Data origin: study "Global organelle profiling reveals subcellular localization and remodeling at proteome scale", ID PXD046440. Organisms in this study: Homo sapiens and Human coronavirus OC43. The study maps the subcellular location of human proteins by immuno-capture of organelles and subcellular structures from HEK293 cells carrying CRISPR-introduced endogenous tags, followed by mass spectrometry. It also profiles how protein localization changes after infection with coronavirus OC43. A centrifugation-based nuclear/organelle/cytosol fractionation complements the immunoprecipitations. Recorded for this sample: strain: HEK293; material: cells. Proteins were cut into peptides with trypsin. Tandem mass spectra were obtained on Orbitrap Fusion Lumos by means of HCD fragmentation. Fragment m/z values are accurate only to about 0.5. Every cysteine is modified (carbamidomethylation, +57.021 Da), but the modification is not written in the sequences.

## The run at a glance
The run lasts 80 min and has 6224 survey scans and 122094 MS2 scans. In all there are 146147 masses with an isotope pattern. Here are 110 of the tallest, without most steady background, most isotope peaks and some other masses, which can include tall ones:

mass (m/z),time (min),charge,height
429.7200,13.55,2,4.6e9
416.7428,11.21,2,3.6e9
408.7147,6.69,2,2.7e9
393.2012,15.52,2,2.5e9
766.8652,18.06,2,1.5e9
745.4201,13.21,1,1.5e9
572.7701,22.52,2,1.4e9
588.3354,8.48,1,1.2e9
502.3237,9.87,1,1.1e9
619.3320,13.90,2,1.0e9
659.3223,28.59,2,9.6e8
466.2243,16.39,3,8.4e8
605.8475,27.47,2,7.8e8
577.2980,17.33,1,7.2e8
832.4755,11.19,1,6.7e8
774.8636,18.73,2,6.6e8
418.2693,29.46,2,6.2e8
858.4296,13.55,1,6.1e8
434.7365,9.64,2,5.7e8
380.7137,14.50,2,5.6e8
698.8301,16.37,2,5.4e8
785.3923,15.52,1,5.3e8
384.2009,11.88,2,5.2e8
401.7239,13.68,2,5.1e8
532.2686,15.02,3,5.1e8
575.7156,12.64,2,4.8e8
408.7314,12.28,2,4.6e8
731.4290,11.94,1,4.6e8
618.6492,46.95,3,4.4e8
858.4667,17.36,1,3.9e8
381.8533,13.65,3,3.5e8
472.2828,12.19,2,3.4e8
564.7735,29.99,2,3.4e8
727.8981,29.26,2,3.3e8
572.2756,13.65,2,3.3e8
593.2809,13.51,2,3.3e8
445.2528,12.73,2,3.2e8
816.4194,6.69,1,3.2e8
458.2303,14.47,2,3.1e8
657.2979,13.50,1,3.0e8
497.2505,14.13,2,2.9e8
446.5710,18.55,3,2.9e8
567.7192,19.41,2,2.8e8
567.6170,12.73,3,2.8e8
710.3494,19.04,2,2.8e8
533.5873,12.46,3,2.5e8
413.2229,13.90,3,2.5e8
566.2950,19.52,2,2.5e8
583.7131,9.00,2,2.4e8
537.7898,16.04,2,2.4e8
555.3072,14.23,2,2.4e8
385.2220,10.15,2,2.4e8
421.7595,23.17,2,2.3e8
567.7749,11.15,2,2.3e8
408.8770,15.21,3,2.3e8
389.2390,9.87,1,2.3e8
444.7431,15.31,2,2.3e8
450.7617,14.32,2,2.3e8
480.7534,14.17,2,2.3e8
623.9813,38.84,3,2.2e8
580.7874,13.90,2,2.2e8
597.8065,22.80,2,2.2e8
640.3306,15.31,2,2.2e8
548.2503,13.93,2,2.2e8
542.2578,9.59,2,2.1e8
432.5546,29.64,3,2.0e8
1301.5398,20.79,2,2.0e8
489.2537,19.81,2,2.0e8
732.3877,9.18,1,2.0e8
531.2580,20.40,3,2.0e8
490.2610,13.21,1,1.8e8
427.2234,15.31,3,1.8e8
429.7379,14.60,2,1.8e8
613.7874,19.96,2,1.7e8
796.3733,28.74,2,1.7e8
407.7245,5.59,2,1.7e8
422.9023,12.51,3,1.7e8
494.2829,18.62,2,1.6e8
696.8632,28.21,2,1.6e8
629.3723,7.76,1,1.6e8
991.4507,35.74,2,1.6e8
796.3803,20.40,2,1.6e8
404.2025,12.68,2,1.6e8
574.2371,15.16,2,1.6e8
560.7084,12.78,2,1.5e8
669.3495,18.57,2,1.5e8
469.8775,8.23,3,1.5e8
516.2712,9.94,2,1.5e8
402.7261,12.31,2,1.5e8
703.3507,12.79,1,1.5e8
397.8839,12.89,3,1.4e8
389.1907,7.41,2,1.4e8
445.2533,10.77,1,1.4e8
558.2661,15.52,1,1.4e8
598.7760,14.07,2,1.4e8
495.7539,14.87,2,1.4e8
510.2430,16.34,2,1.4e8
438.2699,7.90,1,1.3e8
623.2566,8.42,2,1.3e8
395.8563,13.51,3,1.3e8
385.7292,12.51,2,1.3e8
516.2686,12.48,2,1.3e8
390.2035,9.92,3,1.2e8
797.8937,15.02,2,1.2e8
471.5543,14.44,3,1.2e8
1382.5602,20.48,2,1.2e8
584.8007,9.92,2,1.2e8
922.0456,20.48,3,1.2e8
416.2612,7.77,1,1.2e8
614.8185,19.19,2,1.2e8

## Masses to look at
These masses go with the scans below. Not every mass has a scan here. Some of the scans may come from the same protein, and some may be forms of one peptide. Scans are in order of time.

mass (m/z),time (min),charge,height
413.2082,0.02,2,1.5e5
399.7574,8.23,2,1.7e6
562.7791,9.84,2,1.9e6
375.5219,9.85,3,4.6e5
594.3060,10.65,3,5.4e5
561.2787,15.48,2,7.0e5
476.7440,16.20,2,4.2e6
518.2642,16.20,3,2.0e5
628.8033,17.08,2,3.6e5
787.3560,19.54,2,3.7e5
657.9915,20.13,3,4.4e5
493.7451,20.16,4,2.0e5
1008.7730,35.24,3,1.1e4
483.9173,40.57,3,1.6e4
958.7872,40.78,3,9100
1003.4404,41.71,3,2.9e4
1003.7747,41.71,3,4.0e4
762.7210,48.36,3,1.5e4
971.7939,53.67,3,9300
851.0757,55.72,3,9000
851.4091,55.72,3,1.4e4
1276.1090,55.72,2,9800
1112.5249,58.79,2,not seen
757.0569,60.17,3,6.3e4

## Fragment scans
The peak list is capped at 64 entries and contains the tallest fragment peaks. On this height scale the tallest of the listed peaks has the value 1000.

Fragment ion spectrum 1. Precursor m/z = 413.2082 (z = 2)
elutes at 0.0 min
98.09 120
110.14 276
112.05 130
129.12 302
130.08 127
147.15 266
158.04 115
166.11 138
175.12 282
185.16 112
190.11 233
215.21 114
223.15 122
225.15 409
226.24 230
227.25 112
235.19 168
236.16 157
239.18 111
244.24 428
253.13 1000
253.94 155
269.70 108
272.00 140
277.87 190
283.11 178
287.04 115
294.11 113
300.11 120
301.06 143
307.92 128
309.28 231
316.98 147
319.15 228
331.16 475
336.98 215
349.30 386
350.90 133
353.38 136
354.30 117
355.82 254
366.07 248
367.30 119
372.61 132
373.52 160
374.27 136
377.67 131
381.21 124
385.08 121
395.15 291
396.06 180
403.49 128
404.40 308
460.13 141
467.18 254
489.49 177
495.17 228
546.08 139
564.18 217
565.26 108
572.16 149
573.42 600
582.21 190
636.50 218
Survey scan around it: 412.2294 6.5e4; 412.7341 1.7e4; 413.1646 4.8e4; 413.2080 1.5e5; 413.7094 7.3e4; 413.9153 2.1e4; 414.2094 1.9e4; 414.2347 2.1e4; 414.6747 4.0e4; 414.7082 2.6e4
Top candidate: DHIESPK, 0.99
Peaks accounted for:
253.13: b2
573.42: y5
331.16: y3
244.24: y2
225.15: a2
404.40: precursor-H2O++
129.12: y1-H2O
110.14: Imm-H
147.15: y1
495.17: b4
582.21: b5

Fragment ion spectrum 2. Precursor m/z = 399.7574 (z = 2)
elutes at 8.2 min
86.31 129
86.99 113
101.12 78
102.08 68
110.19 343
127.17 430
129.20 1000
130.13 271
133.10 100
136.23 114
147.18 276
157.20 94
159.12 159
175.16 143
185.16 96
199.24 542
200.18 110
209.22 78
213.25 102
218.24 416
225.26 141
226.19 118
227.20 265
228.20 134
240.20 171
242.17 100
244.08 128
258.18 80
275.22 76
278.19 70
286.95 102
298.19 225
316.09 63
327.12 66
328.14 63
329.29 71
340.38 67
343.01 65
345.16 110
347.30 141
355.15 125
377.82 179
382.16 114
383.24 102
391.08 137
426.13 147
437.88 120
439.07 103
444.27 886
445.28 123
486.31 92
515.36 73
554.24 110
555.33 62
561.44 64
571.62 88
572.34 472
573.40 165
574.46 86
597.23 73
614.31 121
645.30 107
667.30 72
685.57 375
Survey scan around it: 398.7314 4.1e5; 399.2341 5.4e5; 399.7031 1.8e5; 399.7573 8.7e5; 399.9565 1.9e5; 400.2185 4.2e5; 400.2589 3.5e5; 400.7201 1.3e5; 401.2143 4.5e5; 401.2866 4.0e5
Top candidate: ILQVTPK, 0.35; IIQVTPK, 0.30; LLQVTPK, 0.30
Peaks accounted for (best match):
129.20: y1-H2O
444.27: y4
199.24: a2
572.34: y5
685.57: y6
147.18: y1
227.20: b2
573.40: y5 13C
391.08: precursor-H2O++
244.08: y2
355.15: b3
445.28: y4 13C
345.16: y3
286.95: y5++
209.22: b2-H2O
667.30: y6-H2O

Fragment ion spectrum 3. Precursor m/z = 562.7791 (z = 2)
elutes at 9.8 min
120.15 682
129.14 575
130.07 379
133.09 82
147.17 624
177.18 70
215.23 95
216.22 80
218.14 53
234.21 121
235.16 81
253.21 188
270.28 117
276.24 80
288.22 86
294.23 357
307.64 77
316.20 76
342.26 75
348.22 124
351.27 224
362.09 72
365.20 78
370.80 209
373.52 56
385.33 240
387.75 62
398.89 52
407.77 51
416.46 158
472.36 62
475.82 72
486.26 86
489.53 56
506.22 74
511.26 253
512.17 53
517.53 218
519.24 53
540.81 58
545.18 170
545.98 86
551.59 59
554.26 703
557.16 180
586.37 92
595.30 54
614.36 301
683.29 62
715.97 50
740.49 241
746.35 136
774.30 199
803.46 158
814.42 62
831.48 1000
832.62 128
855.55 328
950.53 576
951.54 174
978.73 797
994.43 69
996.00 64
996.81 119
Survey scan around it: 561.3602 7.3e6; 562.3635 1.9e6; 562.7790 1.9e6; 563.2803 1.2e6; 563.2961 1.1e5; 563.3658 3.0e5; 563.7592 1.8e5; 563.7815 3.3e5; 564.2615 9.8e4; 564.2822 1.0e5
Top candidate: IRDTQCGFK, 0.99
Peaks accounted for:
831.48: b7
554.26: precursor-H2O++
120.15: Imm-F
147.17: y1
129.14: y1-H2O
294.23: y2
855.55: y7
614.36: b5
511.26: y4
740.49: y6
385.33: b3
351.27: y3
370.80: y6++
774.30: b6
253.21: b2-NH3
416.46: b7++
803.46: a7
832.62: b7 13C
270.28: b2
586.37: a5
486.26: b4
276.24: y2-H2O
506.22: y8++
994.43: y8-NH3
387.75: b6++
814.42: b7-NH3
512.17: y4 13C

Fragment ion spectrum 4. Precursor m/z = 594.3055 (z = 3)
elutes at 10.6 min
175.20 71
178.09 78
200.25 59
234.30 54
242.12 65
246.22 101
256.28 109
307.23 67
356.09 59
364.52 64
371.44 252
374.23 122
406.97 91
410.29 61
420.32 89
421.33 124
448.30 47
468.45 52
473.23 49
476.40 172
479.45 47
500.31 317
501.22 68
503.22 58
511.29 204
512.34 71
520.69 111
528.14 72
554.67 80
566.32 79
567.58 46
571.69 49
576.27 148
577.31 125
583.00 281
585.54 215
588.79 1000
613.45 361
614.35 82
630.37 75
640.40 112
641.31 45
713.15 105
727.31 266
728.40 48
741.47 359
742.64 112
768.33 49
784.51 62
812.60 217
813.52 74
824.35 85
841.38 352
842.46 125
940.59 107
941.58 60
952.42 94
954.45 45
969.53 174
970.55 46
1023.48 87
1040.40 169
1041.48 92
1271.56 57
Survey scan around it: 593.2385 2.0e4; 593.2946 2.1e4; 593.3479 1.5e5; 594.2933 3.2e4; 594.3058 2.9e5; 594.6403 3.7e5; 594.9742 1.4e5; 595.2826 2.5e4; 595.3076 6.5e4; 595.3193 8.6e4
Top candidate: RITELQAQNSEHQAR, 0.99
Peaks accounted for:
588.79: precursor-H2O+++
613.45: b5
741.47: b6
841.38: y7
500.31: b4
727.31: y6
371.44: b6++
812.60: b7
511.29: y4
969.53: y8
476.40: y8-H2O++
1040.40: y9
842.46: y7 13C
421.33: y7++
374.23: y3
640.40: y5
742.64: b6 13C
520.69: y9++
256.28: y4++
940.59: b8
246.22: y2
952.42: y8-NH3
1041.48: y9 13C
406.97: b7++
1023.48: y9-NH3
614.35: b5 13C
813.52: b7 13C
512.34: y4 13C
175.20: y1
501.22: b4 13C
307.23: b5++
941.58: b8 13C
768.33: b13++
728.40: y6 13C
970.55: y8 13C

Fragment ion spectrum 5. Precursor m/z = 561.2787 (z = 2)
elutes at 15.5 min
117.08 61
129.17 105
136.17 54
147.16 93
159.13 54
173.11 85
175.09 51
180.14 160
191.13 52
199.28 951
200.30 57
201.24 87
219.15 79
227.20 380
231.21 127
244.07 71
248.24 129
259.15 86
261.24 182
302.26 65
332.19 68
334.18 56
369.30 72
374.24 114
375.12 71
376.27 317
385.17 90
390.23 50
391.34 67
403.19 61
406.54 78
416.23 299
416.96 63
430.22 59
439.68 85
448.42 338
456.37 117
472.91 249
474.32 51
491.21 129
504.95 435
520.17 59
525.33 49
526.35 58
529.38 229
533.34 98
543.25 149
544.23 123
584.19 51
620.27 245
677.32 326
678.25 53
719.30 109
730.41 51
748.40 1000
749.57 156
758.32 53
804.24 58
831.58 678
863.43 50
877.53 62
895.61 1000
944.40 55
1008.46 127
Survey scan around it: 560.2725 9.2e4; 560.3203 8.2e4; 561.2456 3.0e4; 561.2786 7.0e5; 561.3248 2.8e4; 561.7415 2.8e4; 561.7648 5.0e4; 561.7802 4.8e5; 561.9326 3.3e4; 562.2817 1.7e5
Top candidate: ILM[+15.9949]ADADGATK, 0.99
Peaks accounted for:
748.40: y8
895.61: y9
199.28: a2
504.95: y10++
227.20: b2
448.42: y9++
677.32: y7
376.27: y4
749.57: y8 13C
248.24: y2
491.21: y5
231.21: y2-NH3
1008.46: y10
374.24: b3
129.17: y1-H2O
147.16: y1
302.26: y3-NH3
877.53: y9-H2O
678.25: y7 13C
474.32: y5-NH3
730.41: y8-H2O

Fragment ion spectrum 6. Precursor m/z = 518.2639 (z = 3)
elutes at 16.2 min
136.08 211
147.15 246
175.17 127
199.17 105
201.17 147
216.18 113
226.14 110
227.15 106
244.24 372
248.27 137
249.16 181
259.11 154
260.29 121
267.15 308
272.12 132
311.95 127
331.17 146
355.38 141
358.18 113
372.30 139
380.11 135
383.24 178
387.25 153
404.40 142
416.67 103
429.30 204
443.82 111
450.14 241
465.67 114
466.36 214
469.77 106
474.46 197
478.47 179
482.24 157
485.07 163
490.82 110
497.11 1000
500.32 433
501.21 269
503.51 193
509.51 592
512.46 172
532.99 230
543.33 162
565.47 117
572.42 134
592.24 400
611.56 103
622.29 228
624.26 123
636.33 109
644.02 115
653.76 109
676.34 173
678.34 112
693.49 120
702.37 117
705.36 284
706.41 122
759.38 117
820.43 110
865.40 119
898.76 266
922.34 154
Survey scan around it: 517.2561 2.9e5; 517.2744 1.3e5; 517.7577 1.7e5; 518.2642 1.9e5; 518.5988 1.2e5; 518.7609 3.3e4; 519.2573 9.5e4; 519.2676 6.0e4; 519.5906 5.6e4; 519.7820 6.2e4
Top candidate: HEILEASHM[+15.9949]IQTK, 0.99
Peaks accounted for:
267.15: b2
147.15: y1
532.99: b9++
622.29: b5
466.36: y8++
249.16: b2-H2O
512.46: precursor-H2O+++
387.25: y6++
248.27: y2
380.11: b3
693.49: b6
644.02: y11++
636.33: y5

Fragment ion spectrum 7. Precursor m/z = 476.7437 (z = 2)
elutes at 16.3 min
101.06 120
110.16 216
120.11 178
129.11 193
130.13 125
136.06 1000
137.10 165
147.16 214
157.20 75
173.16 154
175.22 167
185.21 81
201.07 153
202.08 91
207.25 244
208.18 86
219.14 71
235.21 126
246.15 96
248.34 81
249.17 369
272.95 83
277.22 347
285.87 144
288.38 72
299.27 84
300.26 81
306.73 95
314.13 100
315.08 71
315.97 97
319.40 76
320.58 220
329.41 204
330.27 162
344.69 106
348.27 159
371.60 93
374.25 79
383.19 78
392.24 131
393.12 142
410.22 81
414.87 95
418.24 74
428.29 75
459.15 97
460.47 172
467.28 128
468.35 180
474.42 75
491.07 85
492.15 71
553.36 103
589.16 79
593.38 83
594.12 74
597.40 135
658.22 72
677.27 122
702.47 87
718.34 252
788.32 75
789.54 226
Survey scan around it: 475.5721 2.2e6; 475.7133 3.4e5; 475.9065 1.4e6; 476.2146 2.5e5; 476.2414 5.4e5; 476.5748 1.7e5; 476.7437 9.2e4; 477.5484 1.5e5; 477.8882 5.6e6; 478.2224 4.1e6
Top candidate: EFMADLVK, 0.90; YAEDVGAVK picked at isotope +1, 0.05
Peaks accounted for (best match):
249.17: a2
277.22: b2
147.16: y1
129.11: y1-H2O
120.11: Imm-F
246.15: y2
474.42: y4
788.32: b7-H2O
594.12: b5
658.22: y6-H2O

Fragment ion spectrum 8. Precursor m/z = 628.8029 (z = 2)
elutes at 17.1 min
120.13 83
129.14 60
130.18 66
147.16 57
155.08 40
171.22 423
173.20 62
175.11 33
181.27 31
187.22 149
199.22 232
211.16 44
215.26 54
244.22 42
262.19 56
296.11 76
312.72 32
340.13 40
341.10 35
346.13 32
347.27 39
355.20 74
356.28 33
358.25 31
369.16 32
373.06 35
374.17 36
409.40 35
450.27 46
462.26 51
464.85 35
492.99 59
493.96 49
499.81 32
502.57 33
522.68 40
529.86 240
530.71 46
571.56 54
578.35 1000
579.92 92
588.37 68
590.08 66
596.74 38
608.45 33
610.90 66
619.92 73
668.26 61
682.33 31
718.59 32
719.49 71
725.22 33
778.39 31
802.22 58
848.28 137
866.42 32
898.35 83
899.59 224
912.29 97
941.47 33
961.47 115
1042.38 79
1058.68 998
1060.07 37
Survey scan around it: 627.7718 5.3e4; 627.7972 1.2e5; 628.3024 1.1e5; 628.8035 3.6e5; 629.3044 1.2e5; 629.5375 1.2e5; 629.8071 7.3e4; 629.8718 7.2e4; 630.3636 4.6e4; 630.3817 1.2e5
Top candidate: TPPLEEQAEDK, 0.99
Peaks accounted for:
578.35: y10++
1058.68: y9
171.22: a2
529.86: y9++
199.22: b2
848.28: y7
961.47: y8
296.11: b3
130.18: y1-NH3
129.14: y1-H2O
147.16: y1
262.19: y2
462.26: y4
244.22: y2-H2O
374.17: y3-NH3
409.40: b4
866.42: b8
778.39: b7-NH3

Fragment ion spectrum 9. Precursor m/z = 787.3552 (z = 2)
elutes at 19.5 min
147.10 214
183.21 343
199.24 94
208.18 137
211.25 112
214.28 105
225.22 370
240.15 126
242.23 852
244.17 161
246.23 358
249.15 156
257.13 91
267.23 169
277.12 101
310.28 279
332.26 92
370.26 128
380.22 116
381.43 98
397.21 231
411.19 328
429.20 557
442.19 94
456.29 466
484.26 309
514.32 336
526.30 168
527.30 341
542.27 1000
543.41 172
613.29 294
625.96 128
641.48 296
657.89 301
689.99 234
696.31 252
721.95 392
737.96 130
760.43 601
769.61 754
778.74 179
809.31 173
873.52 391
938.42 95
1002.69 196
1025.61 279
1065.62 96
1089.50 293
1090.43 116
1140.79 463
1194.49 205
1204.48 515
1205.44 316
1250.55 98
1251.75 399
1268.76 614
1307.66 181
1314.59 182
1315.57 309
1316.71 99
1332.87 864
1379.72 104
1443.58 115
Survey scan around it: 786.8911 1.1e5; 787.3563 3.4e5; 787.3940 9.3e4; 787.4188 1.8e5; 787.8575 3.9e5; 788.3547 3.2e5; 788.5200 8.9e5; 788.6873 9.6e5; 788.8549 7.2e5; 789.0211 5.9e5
Top candidate: LQQDSEIM[+15.9949]ESSYK, 0.99
Peaks accounted for:
242.23: b2
760.43: y6
1204.48: y10
873.52: y7
225.22: b2-NH3
1205.44: y10 13C
484.26: y4
613.29: y5
1089.50: y9
310.28: y2
397.21: y3
147.10: y1
1314.59: y11-H2O
778.74: precursor-H2O++
370.26: b3
1090.43: y9 13C
380.22: y3-NH3
1443.58: y12-NH3
214.28: a2

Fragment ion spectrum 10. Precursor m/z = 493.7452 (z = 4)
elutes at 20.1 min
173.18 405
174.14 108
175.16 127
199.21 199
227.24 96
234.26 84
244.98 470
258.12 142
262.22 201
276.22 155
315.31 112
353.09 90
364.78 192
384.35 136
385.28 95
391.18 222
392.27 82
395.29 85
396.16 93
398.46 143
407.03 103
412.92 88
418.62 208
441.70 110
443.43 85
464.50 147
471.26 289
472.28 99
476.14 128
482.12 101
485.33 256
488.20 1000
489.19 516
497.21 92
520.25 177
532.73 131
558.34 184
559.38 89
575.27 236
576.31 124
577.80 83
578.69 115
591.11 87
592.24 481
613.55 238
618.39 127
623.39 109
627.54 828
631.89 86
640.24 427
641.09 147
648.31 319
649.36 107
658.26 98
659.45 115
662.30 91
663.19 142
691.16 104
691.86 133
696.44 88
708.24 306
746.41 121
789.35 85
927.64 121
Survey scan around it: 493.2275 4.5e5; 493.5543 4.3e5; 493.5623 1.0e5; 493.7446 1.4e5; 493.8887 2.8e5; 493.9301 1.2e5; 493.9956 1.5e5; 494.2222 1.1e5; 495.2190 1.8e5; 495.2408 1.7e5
Top candidate: KGDGISPLREEAAGAEDEK, 0.99
Peaks accounted for:
627.54: b12++
592.24: b11++
648.31: y6
708.24: y13++
471.26: b5
391.18: y3
558.34: b6
520.25: y4
276.22: y2
258.12: y2-H2O
659.45: y12++
649.36: y6 13C
472.28: b5 13C
559.38: b6 13C
392.27: y3 13C

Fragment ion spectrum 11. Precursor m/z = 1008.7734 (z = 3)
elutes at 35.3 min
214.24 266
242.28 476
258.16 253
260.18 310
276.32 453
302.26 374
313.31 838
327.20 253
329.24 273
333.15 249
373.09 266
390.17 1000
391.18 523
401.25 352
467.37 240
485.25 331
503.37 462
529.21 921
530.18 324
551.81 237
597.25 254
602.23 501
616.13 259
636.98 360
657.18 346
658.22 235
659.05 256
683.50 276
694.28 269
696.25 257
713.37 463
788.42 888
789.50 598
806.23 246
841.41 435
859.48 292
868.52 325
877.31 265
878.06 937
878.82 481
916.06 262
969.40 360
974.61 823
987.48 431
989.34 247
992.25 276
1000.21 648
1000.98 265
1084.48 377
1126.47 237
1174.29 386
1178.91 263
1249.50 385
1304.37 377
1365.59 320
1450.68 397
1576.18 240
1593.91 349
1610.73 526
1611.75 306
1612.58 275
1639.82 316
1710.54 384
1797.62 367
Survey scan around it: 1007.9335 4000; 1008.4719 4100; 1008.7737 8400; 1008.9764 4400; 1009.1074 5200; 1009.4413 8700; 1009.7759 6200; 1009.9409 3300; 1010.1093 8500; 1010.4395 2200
Top candidate: QLAPGM[+15.9949]VQQMQSVCSDCNGEGEVINEK, 0.98
Peaks accounted for:
390.17: y3
788.42: y7
313.31: b3
974.61: y9
1610.73: y14
602.23: y5
242.28: b2
713.37: b7
503.37: y4
276.32: y2
841.41: b8
1450.68: y13
969.40: b9 or b17++
1611.75: y14 13C
214.24: a2
597.25: b6-NH3
258.16: y2-H2O
806.23: y14++
467.37: b5

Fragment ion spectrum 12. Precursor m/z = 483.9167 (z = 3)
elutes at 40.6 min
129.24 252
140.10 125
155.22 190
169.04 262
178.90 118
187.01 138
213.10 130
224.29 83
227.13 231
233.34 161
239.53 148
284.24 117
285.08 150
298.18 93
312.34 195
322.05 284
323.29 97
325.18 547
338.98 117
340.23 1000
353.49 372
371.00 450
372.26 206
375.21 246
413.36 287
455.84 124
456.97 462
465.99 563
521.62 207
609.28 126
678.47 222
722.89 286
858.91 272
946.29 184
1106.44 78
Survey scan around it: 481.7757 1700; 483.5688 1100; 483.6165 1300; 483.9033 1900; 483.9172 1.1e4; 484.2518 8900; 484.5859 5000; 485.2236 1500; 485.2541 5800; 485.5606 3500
Top candidate: unknown

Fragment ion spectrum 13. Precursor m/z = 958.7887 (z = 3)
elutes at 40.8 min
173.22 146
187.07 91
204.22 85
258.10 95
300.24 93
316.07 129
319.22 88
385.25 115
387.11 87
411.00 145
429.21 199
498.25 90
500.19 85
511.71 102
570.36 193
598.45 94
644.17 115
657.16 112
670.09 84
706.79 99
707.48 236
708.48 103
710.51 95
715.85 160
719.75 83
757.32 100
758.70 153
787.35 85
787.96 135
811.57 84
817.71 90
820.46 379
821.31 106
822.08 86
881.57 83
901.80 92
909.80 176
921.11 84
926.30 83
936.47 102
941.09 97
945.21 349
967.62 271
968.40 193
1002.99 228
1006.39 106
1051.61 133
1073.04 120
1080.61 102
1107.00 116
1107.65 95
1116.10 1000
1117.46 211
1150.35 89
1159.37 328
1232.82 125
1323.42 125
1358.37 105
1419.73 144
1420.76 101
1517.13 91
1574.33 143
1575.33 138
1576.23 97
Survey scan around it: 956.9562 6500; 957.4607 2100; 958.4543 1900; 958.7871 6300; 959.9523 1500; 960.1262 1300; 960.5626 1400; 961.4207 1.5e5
Top candidate: IGEEQSPEDAEDGPPELLFIHGGHTAK picked at isotope +1, 0.35; anything else, 0.65
Peaks accounted for:
820.46: y8
945.21: y18++
1159.37: y22++
967.62: y9
707.48: y7
1002.99: y19++
429.21: b4
570.36: y6
909.80: y17++
411.00: y8++
1419.73: y13
644.17: b6
821.31: y8 13C
708.48: y7 13C
1080.61: y10
1420.76: y13 13C
710.51: y13++
300.24: b3
319.22: y3
787.35: y15++
921.11: y26+++

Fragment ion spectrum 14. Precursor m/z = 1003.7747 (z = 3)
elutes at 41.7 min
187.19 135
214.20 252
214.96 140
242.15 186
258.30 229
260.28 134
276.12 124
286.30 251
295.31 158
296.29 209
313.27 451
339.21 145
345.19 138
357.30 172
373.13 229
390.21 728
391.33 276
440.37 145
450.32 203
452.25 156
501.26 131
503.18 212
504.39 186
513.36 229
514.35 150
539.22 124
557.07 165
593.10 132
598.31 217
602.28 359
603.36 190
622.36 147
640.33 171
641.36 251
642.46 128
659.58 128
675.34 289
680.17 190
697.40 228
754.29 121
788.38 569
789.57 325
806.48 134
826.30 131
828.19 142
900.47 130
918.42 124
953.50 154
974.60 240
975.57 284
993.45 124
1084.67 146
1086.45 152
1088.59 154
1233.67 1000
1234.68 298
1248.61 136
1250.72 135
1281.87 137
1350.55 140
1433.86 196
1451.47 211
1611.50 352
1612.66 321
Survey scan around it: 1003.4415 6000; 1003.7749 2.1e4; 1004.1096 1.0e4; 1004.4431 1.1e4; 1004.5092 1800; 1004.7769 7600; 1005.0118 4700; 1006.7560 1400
Against scan 11, the neutral mass is about 15.00 Da lighter. Recurring here: scan 11's b3, y2, y3, y4, y5, y7, y9 and y14++.
Top candidate: QLAPGMVQQMQSVCSDCN[+0.9840]GEGEVINEK, 0.55; QLAPGMVQQMQSVCSDCNGEGEVINEK picked at isotope +1, 0.10; QLAPGMVQQMQSVCSDCNGEGEVIN[+0.9840]EK, 0.05; anything else, 0.30
Peaks accounted for (best match):
390.21: y3
788.38: y7
313.27: b3
602.28: y5
1611.50: y14
789.57: y7 13C
1612.66: y14 13C
391.33: y3 13C
214.20: a2
974.60: y9
373.13: y3-NH3
697.40: b7
598.31: b6
503.18: y4
1451.47: y13
603.36: y5 13C
242.15: b2
953.50: b9
1084.67: b10 or y19-NH3++
806.48: y14++
900.47: y8-NH3
276.12: y2

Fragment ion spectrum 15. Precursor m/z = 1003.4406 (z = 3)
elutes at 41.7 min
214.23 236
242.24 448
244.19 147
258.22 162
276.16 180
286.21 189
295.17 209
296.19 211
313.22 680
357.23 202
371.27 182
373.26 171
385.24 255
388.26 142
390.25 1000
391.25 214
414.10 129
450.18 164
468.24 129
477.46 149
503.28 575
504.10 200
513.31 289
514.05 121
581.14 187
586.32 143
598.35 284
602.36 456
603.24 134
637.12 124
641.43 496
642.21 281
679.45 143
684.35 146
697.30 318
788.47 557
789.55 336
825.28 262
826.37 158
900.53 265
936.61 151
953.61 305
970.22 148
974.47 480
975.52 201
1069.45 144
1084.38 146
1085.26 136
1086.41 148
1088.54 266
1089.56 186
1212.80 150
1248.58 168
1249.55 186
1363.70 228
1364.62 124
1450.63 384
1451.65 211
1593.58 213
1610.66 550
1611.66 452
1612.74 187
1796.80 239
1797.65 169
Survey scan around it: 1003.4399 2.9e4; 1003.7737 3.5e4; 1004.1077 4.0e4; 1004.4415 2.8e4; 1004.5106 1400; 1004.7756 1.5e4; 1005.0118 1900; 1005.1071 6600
Relative to scan 11, this peptide measures about 16.00 Da lighter. The peaks in common include that scan's y2, y3, y4, y5, y7, y9, y13 and y14. Moved by the same mass: scan 11's b7 to 697.30.
Top candidate: QLAPGMVQQMQSVCSDCNGEGEVINEK, 0.99
Peaks accounted for:
390.25: y3
313.22: b3
503.28: y4
788.47: y7
1610.66: y14
974.47: y9
602.36: y5
1611.66: y14 13C
242.24: b2
1450.63: y13
789.55: y7 13C
697.30: b7
953.61: b9
598.35: b6
1088.54: y10
900.53: y8-NH3
1796.80: y16
214.23: a2
1363.70: y12
391.25: y3 13C
296.19: b3-NH3
1451.65: y13 13C
295.17: b3-H2O
975.52: y9 13C
504.10: y4 13C
1089.56: y10 13C
276.16: y2
373.26: y3-NH3
1797.65: y16 13C
1248.58: y11
258.22: y2-H2O
477.46: b9++
679.45: b7-H2O
603.24: y5 13C
1364.62: y12 13C

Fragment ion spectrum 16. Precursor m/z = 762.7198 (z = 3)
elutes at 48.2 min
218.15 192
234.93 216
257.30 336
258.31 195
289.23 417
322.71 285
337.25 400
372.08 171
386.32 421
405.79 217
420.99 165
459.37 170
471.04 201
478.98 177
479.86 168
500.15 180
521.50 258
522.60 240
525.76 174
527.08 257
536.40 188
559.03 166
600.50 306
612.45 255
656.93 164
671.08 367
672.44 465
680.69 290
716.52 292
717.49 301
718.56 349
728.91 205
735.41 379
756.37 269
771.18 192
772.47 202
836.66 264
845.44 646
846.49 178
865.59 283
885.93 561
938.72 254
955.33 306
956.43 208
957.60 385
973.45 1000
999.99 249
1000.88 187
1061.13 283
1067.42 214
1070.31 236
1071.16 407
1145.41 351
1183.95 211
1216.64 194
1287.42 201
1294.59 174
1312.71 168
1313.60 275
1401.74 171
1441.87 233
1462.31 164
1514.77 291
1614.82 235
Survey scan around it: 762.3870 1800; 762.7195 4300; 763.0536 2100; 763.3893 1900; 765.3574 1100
Top candidate: RTPM[+15.9949]GIVLDALEQQEEGINR picked at isotope +1, 0.90
Peaks accounted for:
973.45: y8
845.44: y7
672.44: b6
386.32: b7++
289.23: y2
717.49: y6
1514.77: y13
846.49: y7 13C
1401.74: y12
459.37: y4
1312.71: b12
656.93: b12++

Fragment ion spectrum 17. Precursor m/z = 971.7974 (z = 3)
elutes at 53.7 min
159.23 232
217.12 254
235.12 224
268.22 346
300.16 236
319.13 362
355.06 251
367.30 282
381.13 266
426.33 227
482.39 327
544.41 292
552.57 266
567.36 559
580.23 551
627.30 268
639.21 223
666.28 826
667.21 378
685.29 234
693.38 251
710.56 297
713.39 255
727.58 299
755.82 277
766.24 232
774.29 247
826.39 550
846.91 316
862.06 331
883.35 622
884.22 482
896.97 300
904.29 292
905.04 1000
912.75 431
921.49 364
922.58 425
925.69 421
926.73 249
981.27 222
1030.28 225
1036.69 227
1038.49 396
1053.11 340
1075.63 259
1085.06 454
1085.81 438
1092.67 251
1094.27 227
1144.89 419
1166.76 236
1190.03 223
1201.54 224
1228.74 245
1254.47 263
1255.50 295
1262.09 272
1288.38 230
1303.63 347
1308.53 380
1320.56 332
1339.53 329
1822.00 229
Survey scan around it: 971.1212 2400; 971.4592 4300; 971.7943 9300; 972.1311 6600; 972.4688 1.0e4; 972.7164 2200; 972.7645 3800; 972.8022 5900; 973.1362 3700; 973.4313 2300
Top candidate: SPDPGIVPQEAPVGNSLSELSEENFDGK picked at isotope +1, 0.80; SPDPGIVPQ[+0.9840]EAPVGNSLSELSEENFDGK, 0.05
Peaks accounted for (best match):
666.28: b7
567.36: b6
580.23: y5
1038.49: y9
667.21: b7 13C
319.13: y3
1254.47: y11
1075.63: y20++
355.06: y6++
300.16: b3
1822.00: y17

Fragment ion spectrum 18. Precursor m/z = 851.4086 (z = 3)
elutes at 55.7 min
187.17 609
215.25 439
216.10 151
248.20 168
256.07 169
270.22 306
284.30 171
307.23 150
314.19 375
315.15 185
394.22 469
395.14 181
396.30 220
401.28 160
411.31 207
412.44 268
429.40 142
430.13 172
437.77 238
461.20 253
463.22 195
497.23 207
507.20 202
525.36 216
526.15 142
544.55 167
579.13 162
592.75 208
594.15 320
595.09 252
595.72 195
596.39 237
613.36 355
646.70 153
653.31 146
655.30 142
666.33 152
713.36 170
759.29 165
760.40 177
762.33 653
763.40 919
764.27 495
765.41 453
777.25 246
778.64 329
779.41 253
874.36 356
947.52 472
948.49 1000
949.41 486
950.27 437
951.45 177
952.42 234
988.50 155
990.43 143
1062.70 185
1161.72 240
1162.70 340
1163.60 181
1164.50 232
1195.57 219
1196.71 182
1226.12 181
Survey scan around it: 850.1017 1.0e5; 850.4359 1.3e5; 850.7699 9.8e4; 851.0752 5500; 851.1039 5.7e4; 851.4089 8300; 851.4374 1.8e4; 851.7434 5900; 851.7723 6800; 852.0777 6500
Top candidate: QWNLASPSEETLNEGEILEYTK picked at isotope +1, 0.70; QWNLASPSEETLN[+0.9840]EGEILEYTK, 0.20
Peaks accounted for (best match):
215.25: b3++
613.36: b5
952.42: y8
1195.57: y10
411.31: y3
1196.71: y10 13C
248.20: y2
401.28: a3
653.31: y5
655.30: y11++

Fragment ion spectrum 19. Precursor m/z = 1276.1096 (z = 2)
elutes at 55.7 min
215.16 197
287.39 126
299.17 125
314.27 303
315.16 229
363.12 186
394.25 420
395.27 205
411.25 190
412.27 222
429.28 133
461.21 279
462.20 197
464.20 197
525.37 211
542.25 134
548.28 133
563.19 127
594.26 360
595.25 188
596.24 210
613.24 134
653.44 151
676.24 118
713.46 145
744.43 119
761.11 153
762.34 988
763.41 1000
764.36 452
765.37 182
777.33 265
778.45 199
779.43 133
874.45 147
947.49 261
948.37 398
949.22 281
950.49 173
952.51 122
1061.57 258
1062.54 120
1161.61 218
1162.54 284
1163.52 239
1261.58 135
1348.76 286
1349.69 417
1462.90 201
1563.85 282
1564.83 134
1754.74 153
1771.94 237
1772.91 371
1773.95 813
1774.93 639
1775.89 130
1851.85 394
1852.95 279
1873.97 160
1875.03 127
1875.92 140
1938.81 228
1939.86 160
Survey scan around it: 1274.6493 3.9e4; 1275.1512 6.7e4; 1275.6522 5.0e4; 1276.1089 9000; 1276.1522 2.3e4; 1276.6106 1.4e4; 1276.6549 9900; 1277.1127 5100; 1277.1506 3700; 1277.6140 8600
Top candidate: QWNLASPSEETLNEGEILEYTK, 0.90
Peaks accounted for:
394.25: y3-NH3
1851.85: y16
1852.95: y16 13C
1938.81: y17
412.27: b3-NH3
525.37: b4-NH3
596.24: b5-NH3
411.25: y3
1939.86: y17 13C
1754.74: y15
653.44: y5
542.25: b4
613.24: b5
429.28: b3
952.51: y8

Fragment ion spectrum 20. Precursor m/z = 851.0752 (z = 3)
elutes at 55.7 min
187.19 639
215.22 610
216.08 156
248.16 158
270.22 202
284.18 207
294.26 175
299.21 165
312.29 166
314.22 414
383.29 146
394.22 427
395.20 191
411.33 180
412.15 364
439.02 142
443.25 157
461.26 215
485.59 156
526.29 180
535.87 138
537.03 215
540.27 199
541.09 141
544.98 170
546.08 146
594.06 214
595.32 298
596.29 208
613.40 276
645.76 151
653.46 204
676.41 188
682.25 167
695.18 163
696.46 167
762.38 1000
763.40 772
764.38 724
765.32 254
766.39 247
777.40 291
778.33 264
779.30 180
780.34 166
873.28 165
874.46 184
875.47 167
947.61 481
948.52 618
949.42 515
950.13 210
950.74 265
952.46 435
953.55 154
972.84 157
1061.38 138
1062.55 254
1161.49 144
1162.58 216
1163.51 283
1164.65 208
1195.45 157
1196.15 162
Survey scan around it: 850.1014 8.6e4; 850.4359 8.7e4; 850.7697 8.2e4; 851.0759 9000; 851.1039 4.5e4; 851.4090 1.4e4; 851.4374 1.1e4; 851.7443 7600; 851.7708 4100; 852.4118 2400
Same neutral mass as scan 19, in a different charge state and at about the same time. Recurring here: that scan's y3, y5 and y8.
Top candidate: QWNLASPSEETLNEGEILEYTK, 0.90
Peaks accounted for:
215.22: b3++
952.46: y8
394.22: y3-NH3
412.15: b3-NH3
595.32: b5-H2O
613.40: b5 or b11-H2O++
950.13: b17++
653.46: y5
540.27: y4
411.33: y3
682.25: b6-H2O
248.16: y2
1195.45: y10
953.55: y8 13C

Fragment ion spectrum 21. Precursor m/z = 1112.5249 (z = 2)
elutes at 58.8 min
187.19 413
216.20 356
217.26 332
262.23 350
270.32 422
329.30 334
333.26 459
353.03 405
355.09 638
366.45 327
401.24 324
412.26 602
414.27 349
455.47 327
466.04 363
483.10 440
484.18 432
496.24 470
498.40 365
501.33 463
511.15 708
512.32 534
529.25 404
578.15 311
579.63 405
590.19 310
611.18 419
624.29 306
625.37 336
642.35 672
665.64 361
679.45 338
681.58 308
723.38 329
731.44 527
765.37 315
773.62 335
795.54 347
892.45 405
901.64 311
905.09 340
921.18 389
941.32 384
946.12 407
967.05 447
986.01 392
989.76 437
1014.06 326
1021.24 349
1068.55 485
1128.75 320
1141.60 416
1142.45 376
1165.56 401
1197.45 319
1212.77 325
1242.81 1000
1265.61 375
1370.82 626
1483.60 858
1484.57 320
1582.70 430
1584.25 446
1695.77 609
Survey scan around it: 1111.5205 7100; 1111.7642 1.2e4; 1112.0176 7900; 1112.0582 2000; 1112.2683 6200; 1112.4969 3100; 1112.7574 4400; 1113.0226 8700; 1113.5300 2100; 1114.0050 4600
Top candidate: EENGVLVLNDANFDN[+0.9840]FVADK, 0.60; EENGVLVLNDAN[+0.9840]FDNFVADK, 0.25; anything else, 0.15
Peaks accounted for (best match):
1483.60: y13
511.15: b5-H2O
642.35: b6
355.09: b3-H2O
1370.82: y12
1695.77: y15
412.26: b4-H2O
333.26: y3
1582.70: y14
1141.60: y10
529.25: b5
1142.45: y10 13C
262.23: y2
723.38: b7-H2O
1484.57: y13 13C
624.29: b6-H2O

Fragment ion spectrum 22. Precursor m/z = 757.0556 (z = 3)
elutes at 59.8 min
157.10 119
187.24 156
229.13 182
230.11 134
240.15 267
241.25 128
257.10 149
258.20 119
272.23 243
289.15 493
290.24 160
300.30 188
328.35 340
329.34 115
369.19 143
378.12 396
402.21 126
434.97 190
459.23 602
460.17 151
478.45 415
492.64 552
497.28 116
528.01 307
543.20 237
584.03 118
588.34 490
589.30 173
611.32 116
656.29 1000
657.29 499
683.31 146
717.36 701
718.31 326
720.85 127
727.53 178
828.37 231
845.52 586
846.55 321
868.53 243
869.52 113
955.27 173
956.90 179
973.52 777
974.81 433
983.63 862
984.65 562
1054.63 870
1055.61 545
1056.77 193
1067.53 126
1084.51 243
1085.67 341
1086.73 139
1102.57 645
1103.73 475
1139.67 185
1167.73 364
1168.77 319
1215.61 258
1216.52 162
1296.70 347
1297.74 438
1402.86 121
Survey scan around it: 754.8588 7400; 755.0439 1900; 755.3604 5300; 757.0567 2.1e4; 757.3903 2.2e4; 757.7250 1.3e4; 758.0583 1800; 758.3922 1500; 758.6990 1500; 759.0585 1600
Top candidate: RTPMGIVLDALEQQEEGINR, 0.99
Peaks accounted for:
656.29: b6
1054.63: b10
983.63: b9
973.52: y8
717.36: y6
1102.57: y9
459.23: y4
845.52: y7
984.65: b9 13C
492.64: b9++
1055.61: b10 13C
657.29: b6 13C
289.15: y2
588.34: y5
1103.73: y9 13C
1167.73: b11
1296.70: b12
718.31: y6 13C
846.55: y7 13C
1168.77: b11 13C
528.01: b10++
240.15: b2-H2O
1215.61: y10
1084.51: y9-H2O
272.23: b5++ or y2-NH3
868.53: b8
543.20: b5
828.37: y7-NH3
434.97: b8++
589.30: y5 13C
1216.52: y10 13C
460.17: y4 13C
402.21: y3
157.10: y1-H2O
869.52: b8 13C

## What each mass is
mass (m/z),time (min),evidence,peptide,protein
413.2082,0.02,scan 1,DHIESPK,CAMSAP2
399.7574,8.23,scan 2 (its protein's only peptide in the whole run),ILQVTPK (I or L uncertain),IGSF10 (or a close relative) (rests on one peptide)
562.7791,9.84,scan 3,IRDTQCGFK,ALG5
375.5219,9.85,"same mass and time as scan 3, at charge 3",IRDTQCGFK,ALG5
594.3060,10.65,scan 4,RITELQAQNSEHQAR,PIBF1
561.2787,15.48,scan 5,ILM[+15.9949]ADADGATK,ALG5
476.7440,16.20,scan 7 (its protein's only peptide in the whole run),EFMADLVK,MPPED2 (rests on one peptide)
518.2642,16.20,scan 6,HEILEASHM[+15.9949]IQTK,PIBF1
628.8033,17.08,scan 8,TPPLEEQAEDK,PHACTR2
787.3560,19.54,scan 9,LQQDSEIM[+15.9949]ESSYK,PIGK
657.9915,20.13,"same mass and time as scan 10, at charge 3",KGDGISPLREEAAGAEDEK,CAMSAP2
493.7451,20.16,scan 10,KGDGISPLREEAAGAEDEK,CAMSAP2
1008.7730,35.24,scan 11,QLAPGM[+15.9949]VQQMQSVCSDCNGEGEVINEK,DNAJA2
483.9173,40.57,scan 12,no label,-
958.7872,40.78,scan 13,IGEEQSPEDAEDGPPELLFIHGGHTAK picked at isotope +1 (only a guess),"RBBP4, if the peptide is right"
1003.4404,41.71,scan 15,QLAPGMVQQMQSVCSDCNGEGEVINEK,DNAJA2
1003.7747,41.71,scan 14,QLAPGMVQQMQSVCSDCN[+0.9840]GEGEVINEK (uncertain),"DNAJA2, if the peptide is right"
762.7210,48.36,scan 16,RTPM[+15.9949]GIVLDALEQQEEGINR picked at isotope +1,ARL6IP5
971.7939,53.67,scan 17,SPDPGIVPQEAPVGNSLSELSEENFDGK picked at isotope +1 (uncertain),SEC16A
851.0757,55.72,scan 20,QWNLASPSEETLNEGEILEYTK,CAMSAP2
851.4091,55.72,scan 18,QWNLASPSEETLNEGEILEYTK picked at isotope +1 (uncertain),CAMSAP2
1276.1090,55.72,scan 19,QWNLASPSEETLNEGEILEYTK,CAMSAP2
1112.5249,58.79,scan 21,EENGVLVLNDANFDN[+0.9840]FVADK (site uncertain),PDIA4
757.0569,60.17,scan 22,RTPMGIVLDALEQQEEGINR,ARL6IP5

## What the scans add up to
- Scans 1, 10, 18, 19 and 20: 3 peptides of Calmodulin-regulated spectrin-associated protein 2 (CAMSAP2, Q08AD1). These scans cover residues 805-823, 872-893 and 1272-1278 of its 1489 residues.
- Scans 3 and 5: 2 peptides of Dolichyl-phosphate beta-glucosyltransferase (ALG5, Q9Y673). These scans cover residues 159-169 and 231-239 of its 324 residues.
- Scans 4 and 6: 2 peptides of Progesterone-induced-blocking factor 1 (PIBF1, Q8WXW3). These scans cover residues 285-297 and 512-526 of its 757 residues.